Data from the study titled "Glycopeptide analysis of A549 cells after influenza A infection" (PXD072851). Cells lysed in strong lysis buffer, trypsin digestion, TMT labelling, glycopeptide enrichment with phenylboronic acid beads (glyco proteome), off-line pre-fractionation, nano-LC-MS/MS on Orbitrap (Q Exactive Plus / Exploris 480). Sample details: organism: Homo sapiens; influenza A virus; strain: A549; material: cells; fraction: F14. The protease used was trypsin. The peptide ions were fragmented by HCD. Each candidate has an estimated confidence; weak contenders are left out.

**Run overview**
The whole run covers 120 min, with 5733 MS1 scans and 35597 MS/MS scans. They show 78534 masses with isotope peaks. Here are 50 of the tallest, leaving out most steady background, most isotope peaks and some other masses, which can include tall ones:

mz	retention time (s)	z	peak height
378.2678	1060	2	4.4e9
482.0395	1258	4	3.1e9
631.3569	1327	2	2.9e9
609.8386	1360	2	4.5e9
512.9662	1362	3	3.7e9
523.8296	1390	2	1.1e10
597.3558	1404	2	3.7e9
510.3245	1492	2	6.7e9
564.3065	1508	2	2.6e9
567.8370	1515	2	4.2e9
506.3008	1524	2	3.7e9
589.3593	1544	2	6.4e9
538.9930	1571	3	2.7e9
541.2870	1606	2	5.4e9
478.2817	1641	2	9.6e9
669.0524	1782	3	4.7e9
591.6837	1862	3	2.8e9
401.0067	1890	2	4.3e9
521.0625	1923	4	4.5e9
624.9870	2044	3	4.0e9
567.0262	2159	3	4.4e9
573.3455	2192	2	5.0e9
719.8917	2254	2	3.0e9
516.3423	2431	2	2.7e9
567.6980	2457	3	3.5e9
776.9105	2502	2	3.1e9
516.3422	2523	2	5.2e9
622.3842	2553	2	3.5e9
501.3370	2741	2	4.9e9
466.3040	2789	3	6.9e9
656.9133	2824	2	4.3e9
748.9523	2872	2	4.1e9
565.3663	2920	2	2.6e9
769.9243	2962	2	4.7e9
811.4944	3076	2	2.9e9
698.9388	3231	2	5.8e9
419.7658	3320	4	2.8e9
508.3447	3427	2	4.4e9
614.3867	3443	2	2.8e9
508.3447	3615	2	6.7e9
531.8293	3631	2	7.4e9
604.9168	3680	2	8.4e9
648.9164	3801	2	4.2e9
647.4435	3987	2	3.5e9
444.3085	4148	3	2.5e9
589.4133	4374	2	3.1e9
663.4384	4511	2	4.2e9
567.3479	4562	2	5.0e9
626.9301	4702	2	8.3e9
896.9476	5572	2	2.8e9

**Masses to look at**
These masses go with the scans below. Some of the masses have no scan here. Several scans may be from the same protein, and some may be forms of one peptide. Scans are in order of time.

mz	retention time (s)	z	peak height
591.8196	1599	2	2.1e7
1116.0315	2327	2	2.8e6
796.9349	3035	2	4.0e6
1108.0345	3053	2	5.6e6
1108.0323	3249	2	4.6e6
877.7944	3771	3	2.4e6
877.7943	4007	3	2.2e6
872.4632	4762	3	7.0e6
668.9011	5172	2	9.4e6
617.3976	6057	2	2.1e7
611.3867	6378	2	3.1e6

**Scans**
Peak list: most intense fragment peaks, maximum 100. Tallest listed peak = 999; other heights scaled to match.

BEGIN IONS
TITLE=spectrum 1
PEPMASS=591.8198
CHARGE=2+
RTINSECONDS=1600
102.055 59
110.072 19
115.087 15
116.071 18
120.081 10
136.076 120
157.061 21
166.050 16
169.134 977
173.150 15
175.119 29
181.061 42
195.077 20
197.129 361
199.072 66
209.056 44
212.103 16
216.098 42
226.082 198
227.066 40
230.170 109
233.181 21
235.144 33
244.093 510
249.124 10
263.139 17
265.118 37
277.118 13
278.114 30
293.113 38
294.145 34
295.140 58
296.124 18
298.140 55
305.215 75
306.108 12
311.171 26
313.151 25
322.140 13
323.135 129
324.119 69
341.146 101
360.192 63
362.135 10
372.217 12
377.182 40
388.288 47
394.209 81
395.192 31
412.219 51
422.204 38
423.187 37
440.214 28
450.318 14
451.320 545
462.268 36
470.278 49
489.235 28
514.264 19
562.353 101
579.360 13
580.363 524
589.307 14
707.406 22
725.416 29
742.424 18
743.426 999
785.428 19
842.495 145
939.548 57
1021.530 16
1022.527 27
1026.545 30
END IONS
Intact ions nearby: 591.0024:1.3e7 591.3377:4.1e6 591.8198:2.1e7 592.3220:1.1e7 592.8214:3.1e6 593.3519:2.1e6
Ions assigned: 102.055 a1, 136.076 immonium Y, 169.134 internal-PV-28, 197.129 internal-PV, 212.103 internal-NP, 216.098 a2, 226.082 b2-18, 227.066 b2-17, 235.144 internal-VY-28, 244.093 b2, 263.139 internal-VY, 265.118 internal-YE-28, 293.113 internal-YE, 305.215 tag ion, 311.171 internal-NPV, 313.151 a3, 323.135 b3-18, 324.119 b3-17, 341.146 b3, 360.192 internal-PVY, 412.219 a4, 422.204 b4-18, 423.187 b4-17, 440.214 b4, 451.320 y1, 470.278 y5(2+), 489.235 internal-PVYE, 562.353 y2-18, 580.363 y2, 725.416 y3-18, 743.426 y3, 842.495 y4, 939.548 y5
Sequence: ENPVYEK[TMTpro], very high, 99%

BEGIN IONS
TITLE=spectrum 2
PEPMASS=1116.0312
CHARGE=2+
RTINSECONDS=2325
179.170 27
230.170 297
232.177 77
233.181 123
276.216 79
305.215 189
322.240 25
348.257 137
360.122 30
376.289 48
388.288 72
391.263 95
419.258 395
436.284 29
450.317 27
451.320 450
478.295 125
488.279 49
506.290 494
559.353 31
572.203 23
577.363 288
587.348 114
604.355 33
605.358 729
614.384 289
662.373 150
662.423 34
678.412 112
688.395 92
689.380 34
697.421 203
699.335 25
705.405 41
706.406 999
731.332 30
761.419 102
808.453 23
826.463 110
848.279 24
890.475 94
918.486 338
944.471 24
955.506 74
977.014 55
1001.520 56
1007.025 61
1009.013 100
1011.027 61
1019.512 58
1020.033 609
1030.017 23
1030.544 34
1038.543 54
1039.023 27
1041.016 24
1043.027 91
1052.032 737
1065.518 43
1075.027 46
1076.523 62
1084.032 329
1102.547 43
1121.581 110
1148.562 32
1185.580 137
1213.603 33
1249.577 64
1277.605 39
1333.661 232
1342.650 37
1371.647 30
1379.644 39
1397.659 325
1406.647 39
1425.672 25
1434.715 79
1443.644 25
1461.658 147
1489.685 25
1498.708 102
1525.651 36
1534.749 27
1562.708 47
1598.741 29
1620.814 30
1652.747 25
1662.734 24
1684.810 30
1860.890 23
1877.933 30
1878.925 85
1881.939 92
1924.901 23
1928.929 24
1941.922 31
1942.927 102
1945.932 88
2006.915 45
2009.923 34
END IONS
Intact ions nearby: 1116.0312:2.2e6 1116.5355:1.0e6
Ions assigned: 305.215 tag ion, 391.263 a1, 419.258 b1, 451.320 y1, 478.295 a2, 488.279 b2-18, 506.290 b2, 577.363 a3, 587.348 b3-18, 605.358 b3, 614.384 y2, 678.412 a4, 688.395 b4-18, 689.380 b4-17, 697.421 y3-64, 706.406 b4, 761.419 y3, 826.463 y4-64, 918.486 b6, 955.506 y5-64, 1019.512 y5, 1084.032 precursor-64(2+), 1249.577 y7-64, 1461.658 y9-64, 1525.651 y9, 1562.708 y10-64
Sequence: [TMTpro]-NSVTPDM[Dioxidation]MEEM[Oxidation]YK[TMTpro], low, 50% or [TMTpro]-NSVTPDMM[Dioxidation]EEM[Oxidation]YK[TMTpro], low, 40%

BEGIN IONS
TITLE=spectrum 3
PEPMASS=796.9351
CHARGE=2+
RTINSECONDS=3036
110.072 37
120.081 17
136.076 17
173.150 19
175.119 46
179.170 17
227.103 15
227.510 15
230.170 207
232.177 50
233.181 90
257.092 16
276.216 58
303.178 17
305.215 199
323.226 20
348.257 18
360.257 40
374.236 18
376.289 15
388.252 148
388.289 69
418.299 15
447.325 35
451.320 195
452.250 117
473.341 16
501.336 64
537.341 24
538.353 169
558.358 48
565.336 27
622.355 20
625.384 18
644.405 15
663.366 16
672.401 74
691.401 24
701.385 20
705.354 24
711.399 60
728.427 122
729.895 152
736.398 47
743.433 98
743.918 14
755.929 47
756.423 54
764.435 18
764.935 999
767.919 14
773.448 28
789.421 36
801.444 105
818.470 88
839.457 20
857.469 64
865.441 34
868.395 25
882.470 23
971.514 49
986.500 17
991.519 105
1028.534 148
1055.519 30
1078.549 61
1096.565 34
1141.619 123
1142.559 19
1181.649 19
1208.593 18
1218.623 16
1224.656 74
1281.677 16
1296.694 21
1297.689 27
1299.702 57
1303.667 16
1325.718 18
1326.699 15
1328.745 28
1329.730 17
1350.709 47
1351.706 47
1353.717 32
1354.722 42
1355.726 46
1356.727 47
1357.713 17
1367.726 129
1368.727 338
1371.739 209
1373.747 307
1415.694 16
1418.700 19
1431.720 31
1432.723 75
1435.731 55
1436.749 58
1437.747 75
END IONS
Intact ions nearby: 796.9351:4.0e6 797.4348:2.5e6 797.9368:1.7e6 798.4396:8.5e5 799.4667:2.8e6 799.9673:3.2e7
Ions assigned: 305.215 tag ion, 451.320 y1, 452.250 b1, 501.336 b2-64, 537.341 a2, 538.353 y2, 558.358 b3-64, 565.336 b2, 622.355 b3, 672.401 b4-64, 711.399 y3-17, 728.427 y3, 736.398 b4, 764.935 precursor-64(2+), 801.444 b5-64, 839.457 y4-18, 857.469 y4, 865.441 b5, 971.514 y5, 991.519 b6-64, 1028.534 y6, 1055.519 b6, 1078.549 b7-64, 1141.619 y7
Sequence: [TMTpro]-M[Oxidation]LGNEW[Trp->Kynurenin]SK[TMTpro], high, 90%

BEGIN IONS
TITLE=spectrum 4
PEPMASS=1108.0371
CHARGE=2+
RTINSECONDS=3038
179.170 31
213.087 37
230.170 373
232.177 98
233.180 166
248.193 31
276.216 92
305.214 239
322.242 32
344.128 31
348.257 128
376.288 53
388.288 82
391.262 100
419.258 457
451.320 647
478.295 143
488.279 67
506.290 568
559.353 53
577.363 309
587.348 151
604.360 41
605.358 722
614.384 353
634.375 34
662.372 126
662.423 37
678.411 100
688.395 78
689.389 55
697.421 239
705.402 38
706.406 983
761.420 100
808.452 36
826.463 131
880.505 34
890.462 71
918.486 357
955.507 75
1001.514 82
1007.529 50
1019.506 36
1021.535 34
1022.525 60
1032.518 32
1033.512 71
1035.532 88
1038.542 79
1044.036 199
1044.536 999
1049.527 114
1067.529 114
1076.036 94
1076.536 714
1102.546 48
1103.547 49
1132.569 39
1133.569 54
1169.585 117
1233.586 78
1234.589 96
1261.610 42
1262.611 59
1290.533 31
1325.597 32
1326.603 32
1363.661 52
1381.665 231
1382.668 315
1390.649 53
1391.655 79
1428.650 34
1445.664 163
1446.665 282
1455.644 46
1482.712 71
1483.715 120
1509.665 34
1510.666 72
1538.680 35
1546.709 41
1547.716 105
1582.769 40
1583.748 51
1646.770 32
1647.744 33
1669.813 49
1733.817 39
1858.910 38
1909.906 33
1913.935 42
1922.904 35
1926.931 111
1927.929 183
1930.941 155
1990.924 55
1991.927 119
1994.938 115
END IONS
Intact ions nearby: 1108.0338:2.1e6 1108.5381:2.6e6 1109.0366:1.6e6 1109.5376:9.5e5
Ions assigned: 305.214 tag ion, 344.128 internal-PDM, 391.262 a1, 419.258 b1, 451.320 y1, 478.295 a2, 488.279 b2-18, 506.290 b2, 577.363 a3, 587.348 b3-18, 605.358 b3, 614.384 y2, 678.411 a4, 688.395 b4-18, 697.421 y3-64, 706.406 b4, 761.420 y3, 826.463 y4-64, 890.462 y4, 918.486 b6, 955.507 y5-64, 1019.506 y5, 1021.535 a7, 1049.527 b7, 1076.036 precursor-64(2+), 1102.546 y6-64, 1103.547 y6-64 isotope, 1132.569 b8-64, 1133.569 b8-64 isotope, 1233.586 y7-64, 1234.589 y7-64 isotope, 1261.610 b9-64, 1262.611 b9-64 isotope, 1325.597 b9, 1326.603 b9 isotope, 1390.649 b10-64, 1391.655 b10-64 isotope, 1445.664 y9-64, 1446.665 y9-64 isotope, 1509.665 y9, 1546.709 y10-64
Sequence: [TMTpro]-NSVTPDMM[Oxidation]EEM[Oxidation]YK[TMTpro], high, 95%

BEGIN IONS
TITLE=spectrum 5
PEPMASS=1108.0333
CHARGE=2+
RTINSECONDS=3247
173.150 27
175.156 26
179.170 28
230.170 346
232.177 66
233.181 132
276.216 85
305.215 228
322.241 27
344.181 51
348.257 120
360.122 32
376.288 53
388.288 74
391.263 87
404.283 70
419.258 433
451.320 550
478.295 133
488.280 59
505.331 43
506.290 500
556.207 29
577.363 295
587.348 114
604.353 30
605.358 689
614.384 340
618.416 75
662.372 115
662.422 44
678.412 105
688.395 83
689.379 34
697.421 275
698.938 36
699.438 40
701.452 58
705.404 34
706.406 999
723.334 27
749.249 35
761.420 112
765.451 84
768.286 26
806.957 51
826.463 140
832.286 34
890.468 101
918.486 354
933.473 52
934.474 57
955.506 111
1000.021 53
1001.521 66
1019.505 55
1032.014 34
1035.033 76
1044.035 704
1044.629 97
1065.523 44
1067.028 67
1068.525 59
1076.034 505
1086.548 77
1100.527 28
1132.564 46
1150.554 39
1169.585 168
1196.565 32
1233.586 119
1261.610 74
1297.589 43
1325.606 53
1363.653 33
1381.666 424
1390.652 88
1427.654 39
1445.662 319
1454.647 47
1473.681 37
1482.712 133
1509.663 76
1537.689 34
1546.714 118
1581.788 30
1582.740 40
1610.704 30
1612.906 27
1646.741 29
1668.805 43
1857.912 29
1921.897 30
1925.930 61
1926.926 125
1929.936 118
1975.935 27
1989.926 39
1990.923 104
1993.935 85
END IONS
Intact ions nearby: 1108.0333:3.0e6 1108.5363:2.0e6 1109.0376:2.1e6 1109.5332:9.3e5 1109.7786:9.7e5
The same precursor as scan 4, but 3 min later. A modification may sit on another residue here, which would move the fragments between the two sites. Recurring here: that scan's b6, b9, y1, y2, y3, y4, y5 and y9.
Ions assigned: 305.215 tag ion, 360.122 internal-PDM[Oxidation], 391.263 a1, 419.258 b1, 451.320 y1, 478.295 a2, 488.280 b2-18, 506.290 b2, 577.363 a3, 587.348 b3-18, 605.358 b3, 614.384 y2, 678.412 a4, 688.395 b4-18, 689.379 b4-17, 697.421 y3-64, 706.406 b4, 749.249 internal-PDM[Oxidation]MEE, 761.420 y3, 826.463 y4-64, 890.468 y4, 918.486 b6, 955.506 y5-64, 1001.521 b7-64, 1019.505 y5, 1065.523 b7, 1076.034 precursor-64(2+), 1086.548 y6-64, 1132.564 b8-64, 1150.554 y6, 1196.565 b8, 1233.586 y7-64, 1261.610 b9-64, 1297.589 y7, 1325.606 b9, 1390.652 b10-64, 1445.662 y9-64, 1454.647 b10, 1509.663 y9, 1537.689 b11-64, 1546.714 y10-64, 1610.704 y10
Sequence: [TMTpro]-NSVTPDM[Oxidation]MEEM[Oxidation]YK[TMTpro], very high, 99%

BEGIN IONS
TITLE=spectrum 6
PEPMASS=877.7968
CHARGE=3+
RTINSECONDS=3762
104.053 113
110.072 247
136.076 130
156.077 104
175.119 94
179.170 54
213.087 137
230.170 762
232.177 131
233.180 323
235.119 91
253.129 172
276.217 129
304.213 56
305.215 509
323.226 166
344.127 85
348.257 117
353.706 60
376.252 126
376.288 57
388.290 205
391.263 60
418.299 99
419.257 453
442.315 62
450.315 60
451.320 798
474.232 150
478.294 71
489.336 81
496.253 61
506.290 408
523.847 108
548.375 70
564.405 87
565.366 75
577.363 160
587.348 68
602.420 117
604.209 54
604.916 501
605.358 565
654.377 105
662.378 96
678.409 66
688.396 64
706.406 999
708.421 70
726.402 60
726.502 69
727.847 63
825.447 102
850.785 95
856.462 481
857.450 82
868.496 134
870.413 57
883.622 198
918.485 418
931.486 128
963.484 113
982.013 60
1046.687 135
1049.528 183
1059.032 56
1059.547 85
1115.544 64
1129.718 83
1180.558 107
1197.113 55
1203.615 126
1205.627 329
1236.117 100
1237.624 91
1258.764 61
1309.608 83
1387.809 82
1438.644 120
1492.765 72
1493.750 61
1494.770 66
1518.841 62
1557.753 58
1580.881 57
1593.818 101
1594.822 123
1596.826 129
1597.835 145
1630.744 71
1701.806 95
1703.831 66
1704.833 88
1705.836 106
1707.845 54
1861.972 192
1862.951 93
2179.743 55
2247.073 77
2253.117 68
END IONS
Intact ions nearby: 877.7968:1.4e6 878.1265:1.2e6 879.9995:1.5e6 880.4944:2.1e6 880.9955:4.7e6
Relative to scan 4, this peptide measures about 416.31 Da heavier. The peaks in common include scan 4's b1, b2, b3, b4, b6, b7 and y1.
Ions assigned: 104.053 immonium M, 136.076 immonium Y, 305.215 tag ion, 344.127 internal-PDM, 391.263 a1, 419.257 b1, 442.315 y2(2+), 451.320 y1, 478.294 a2, 506.290 b2, 523.847 y3(2+), 577.363 a3, 587.348 b3-18, 604.209 internal-PDMME, 605.358 b3, 678.409 a4, 688.396 b4-18, 706.406 b4, 726.402 y6(2+), 825.447 y8-64(2+), 856.462 precursor-64(3+), 857.450 y8(2+), 883.622 y2, 918.485 b6, 931.486 y10-64(2+), 963.484 y10(2+), 1046.687 y3, 1049.528 b7, 1129.718 y4-64, 1180.558 b8, 1258.764 y5-64, 1309.608 b9, 1387.809 y6-64, 1438.644 b10, 1518.841 y7-64, 1861.972 y10-64
Sequence: [TMTpro]-NSVTPDMMEEM[Oxidation]YK[TMTpro]K[TMTpro], very high, 98%

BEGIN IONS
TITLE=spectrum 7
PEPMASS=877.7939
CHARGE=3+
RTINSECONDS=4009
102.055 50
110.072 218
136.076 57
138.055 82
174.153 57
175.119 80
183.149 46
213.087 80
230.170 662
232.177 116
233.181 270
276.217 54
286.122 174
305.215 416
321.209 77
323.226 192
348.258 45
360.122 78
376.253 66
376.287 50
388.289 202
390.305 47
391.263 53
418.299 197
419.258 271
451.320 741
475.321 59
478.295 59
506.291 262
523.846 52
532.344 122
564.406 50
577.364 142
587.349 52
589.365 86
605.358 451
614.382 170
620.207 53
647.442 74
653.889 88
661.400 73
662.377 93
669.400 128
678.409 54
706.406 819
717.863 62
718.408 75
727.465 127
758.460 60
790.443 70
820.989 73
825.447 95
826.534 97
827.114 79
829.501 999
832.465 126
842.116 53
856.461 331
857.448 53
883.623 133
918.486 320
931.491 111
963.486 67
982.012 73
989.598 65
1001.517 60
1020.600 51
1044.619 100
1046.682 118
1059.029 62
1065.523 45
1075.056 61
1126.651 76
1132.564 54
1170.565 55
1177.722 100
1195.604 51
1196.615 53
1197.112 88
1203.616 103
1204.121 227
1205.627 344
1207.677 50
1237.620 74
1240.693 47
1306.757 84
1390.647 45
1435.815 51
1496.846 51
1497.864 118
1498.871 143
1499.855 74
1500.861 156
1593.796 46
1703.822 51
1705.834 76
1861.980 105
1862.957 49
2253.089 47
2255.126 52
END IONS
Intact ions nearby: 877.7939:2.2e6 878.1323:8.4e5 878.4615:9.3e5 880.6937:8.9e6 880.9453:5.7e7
The same precursor as scan 6, but 4 min later. A modification may sit on another residue here, which would move the fragments between the two sites. The peaks in common include scan 6's b4, b6, y1, y2, y3, y3(2+), y8(2+) and y10(2+).
Ions assigned: 102.055 immonium E, 136.076 immonium Y, 305.215 tag ion, 360.122 internal-PDM[Oxidation], 391.263 a1, 419.258 b1, 451.320 y1, 478.295 a2, 506.291 b2, 523.846 y3(2+), 577.364 a3, 587.349 b3-18, 589.365 y4(2+), 605.358 b3, 620.207 internal-PDM[Oxidation]ME, 653.889 y5(2+), 678.409 a4, 706.406 b4, 718.408 y6(2+), 825.447 y8-64(2+), 856.461 precursor-64(3+), 857.448 y8(2+), 883.623 y2, 918.486 b6, 931.491 y10-64(2+), 963.486 y10(2+), 1001.517 b7-64, 1046.682 y3, 1065.523 b7, 1132.564 b8-64, 1177.722 y4, 1306.757 y5, 1390.647 b10-64, 1435.815 y6, 1861.980 y10-64
Sequence: [TMTpro]-NSVTPDM[Oxidation]MEEMYK[TMTpro]K[TMTpro], high, 90% or [TMTpro]-NSVTPDMM[Oxidation]EEMYK[TMTpro]K[TMTpro], very low, 5%

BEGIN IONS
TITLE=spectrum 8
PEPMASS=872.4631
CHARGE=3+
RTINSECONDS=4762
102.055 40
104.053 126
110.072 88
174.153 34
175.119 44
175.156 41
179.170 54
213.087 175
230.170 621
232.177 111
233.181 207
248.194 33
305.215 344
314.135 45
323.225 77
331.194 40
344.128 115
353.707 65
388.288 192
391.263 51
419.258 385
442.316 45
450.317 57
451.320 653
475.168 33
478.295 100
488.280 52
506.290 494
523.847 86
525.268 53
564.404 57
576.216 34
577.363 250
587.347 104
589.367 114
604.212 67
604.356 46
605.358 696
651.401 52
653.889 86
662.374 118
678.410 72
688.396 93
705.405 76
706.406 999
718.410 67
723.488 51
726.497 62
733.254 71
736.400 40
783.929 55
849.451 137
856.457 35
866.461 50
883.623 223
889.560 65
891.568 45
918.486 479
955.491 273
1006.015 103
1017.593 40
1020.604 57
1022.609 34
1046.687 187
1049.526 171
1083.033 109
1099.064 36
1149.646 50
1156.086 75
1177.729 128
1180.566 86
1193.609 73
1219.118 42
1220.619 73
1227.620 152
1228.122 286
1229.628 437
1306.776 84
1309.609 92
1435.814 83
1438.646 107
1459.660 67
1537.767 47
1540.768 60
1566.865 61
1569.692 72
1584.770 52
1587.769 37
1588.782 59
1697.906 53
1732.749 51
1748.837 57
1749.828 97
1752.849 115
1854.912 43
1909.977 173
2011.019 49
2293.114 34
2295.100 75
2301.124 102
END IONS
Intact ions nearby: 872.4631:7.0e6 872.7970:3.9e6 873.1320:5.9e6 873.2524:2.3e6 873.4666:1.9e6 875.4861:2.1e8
Against scan 7, the neutral mass is about 15.99 Da lighter. Recurring here: that scan's y3, y3(2+), y4, y4(2+), y5, y5(2+), y6 and y6(2+). Shifted by that mass, divided by the ion's charge: scan 7's b7 to 1049.526, y8(2+) to 849.451, y10(2+) to 955.491.
Ions assigned: 102.055 immonium E, 104.053 immonium M, 213.087 internal-PD, 305.215 tag ion, 314.135 internal-TPD, 344.128 internal-PDM, 391.263 a1, 419.258 b1, 442.316 y2(2+), 451.320 y1, 475.168 internal-PDMM, 478.295 a2, 488.280 b2-18, 506.290 b2, 523.847 y3(2+), 577.363 a3, 587.347 b3-18, 589.367 y4(2+), 604.212 internal-PDMME, 605.358 b3, 653.889 y5(2+), 678.410 a4, 688.396 b4-18, 706.406 b4, 718.410 y6(2+), 733.254 internal-PDMMEE, 783.929 y7(2+), 849.451 y8(2+), 856.457 internal-EMYK[TMTpro], 866.461 precursor-18(3+), 883.623 y2, 918.486 b6, 955.491 y10(2+), 1006.015 y11(2+), 1046.687 y3, 1049.526 b7, 1083.033 b13(2+), 1099.064 y13(2+), 1177.729 y4, 1180.566 b8, 1306.776 y5, 1309.609 b9, 1435.814 y6, 1438.646 b10, 1566.865 y7, 1569.692 b11, 1697.906 y8, 1732.749 b12, 1909.977 y10, 2011.019 y11
Sequence: [TMTpro]-NSVTPDMMEEMYK[TMTpro]K[TMTpro], very high, 99%

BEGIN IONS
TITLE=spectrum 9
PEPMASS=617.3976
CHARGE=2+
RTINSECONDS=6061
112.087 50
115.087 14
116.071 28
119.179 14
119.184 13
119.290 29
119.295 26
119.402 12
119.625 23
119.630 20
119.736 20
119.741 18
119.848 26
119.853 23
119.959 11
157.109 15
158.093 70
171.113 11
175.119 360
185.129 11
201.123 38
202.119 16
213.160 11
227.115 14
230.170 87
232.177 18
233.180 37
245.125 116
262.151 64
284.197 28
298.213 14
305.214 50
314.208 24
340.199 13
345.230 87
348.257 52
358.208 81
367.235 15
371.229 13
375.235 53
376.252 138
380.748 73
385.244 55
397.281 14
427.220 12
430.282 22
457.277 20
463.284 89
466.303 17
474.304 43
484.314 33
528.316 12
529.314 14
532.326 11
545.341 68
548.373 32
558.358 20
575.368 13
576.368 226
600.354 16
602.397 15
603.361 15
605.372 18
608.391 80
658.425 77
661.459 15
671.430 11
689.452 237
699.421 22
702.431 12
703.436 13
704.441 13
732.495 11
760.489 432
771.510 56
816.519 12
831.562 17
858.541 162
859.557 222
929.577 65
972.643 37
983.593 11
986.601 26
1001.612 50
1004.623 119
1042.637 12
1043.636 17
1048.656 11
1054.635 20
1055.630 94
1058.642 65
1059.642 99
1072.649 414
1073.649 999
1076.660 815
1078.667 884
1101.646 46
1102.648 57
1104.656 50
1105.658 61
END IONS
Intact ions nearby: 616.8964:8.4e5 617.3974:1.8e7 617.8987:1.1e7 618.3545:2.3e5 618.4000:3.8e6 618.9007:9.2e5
Ions assigned: 112.087 immonium R-17, 157.109 y1-18, 158.093 y1-17, 175.119 y1, 245.125 y2-17, 262.151 y2, 284.197 internal-LAV, 298.213 internal-LLA, 305.214 tag ion, 314.208 internal-SLL, 348.257 a1, 358.208 y3-17, 371.229 internal-AVLS, 375.235 y3, 376.252 b1, 385.244 internal-SLLA, 397.281 internal-LLAV, 457.277 y4-17, 463.284 b2, 474.304 y4, 528.316 y5-17, 545.341 y5, 548.373 a3, 558.358 b3-18, 576.368 b3, 608.391 precursor-18(2+), 658.425 y6, 661.459 a4, 689.452 b4, 732.495 a5, 760.489 b5, 771.510 y7, 831.562 a6, 858.541 y8, 859.557 b6, 972.643 b7
Sequence: [TMTpro]-ASLLAVLSR, very high, 99%

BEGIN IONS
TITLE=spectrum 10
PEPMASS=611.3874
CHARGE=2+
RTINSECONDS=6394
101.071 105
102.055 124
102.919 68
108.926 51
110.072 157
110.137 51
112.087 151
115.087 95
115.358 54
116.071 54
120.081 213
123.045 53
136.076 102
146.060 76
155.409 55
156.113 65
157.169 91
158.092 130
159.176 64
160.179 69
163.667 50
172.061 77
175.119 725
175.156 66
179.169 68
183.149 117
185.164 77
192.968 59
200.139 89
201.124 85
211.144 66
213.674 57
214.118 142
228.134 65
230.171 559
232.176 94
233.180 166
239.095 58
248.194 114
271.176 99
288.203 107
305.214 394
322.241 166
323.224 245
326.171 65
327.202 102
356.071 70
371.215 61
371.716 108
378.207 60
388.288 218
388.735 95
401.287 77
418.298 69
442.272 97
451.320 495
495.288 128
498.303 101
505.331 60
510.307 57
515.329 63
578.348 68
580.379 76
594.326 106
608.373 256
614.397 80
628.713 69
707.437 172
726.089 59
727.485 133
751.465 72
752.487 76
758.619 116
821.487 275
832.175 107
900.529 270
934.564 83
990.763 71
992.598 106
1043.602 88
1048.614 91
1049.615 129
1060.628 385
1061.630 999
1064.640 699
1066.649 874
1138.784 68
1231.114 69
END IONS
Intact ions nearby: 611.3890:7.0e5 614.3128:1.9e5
Ions assigned: 112.087 immonium R-17, 158.092 y1-17, 175.119 y1, 271.176 y2-17, 288.203 y2, 305.214 tag ion, 401.287 y3, 495.288 b1, 498.303 y4-17, 515.329 y4, 580.379 a2, 608.373 b2, 614.397 y5, 707.437 b3, 727.485 y6, 821.487 b4, 934.564 b5
Sequence: [TMTpro]-W[Trp->Kynurenin]IVNLIR, high, 90%

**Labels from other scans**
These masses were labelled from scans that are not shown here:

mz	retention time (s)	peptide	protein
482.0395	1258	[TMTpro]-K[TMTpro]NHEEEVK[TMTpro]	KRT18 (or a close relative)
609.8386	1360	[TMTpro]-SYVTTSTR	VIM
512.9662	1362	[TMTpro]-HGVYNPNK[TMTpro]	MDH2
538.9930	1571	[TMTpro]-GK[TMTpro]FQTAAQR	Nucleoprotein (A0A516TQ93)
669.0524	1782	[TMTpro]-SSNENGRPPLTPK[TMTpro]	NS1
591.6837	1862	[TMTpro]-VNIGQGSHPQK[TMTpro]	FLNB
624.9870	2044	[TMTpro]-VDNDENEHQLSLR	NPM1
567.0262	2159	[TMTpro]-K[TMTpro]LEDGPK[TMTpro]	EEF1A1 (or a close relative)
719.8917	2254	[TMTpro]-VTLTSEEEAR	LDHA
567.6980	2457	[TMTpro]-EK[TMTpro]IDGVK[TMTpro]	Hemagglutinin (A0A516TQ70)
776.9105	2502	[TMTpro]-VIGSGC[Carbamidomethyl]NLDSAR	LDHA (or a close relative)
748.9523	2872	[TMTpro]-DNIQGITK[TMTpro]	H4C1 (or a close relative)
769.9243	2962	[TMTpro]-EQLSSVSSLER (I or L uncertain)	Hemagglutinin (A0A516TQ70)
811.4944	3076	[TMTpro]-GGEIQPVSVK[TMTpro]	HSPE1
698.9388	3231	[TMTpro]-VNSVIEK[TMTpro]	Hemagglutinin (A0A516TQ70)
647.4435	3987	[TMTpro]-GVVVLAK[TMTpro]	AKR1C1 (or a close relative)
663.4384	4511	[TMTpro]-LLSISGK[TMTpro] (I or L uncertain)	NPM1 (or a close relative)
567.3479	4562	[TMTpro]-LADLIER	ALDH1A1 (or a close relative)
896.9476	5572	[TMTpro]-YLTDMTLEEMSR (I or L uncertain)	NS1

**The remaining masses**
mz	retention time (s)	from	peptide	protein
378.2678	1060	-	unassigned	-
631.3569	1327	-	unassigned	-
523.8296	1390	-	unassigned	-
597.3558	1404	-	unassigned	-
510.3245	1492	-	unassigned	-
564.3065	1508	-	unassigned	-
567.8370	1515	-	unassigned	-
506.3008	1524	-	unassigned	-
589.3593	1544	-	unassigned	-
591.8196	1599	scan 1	ENPVYEK[TMTpro]	RPL5
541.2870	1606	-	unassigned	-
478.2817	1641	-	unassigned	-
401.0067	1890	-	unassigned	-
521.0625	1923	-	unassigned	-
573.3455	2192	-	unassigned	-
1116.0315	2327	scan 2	[TMTpro]-NSVTPDM[Dioxidation]MEEM[Oxidation]YK[TMTpro] (site uncertain)	RPL5
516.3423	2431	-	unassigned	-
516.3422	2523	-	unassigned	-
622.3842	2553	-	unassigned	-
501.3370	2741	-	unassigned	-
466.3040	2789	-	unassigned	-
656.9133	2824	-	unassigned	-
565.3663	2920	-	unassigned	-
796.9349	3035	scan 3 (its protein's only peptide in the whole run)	[TMTpro]-M[Oxidation]LGNEW[Trp->Kynurenin]SK[TMTpro]	HMG20A (rests on one peptide)
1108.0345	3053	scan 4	[TMTpro]-NSVTPDMM[Oxidation]EEM[Oxidation]YK[TMTpro]	RPL5
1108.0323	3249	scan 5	[TMTpro]-NSVTPDM[Oxidation]MEEM[Oxidation]YK[TMTpro]	RPL5
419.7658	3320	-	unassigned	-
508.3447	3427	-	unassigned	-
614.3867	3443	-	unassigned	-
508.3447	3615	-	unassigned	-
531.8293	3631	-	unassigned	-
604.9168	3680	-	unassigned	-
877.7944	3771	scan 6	[TMTpro]-NSVTPDMMEEM[Oxidation]YK[TMTpro]K[TMTpro]	RPL5
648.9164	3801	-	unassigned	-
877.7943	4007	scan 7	[TMTpro]-NSVTPDM[Oxidation]MEEMYK[TMTpro]K[TMTpro] (site uncertain)	RPL5
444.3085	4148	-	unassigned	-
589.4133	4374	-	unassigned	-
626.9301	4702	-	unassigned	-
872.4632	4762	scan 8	[TMTpro]-NSVTPDMMEEMYK[TMTpro]K[TMTpro]	RPL5
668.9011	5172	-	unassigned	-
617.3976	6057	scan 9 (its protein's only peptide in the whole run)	[TMTpro]-ASLLAVLSR	TOR4A (rests on one peptide)
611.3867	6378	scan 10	[TMTpro]-W[Trp->Kynurenin]IVNLIR	EIF3E

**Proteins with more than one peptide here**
- Scans 1, 2, 4, 5, 6, 7 and 8: 3 peptides of Large ribosomal subunit protein uL18 (RPL5, P46777). These scans cover residues 229-242 and 249-255 of its 297 residues.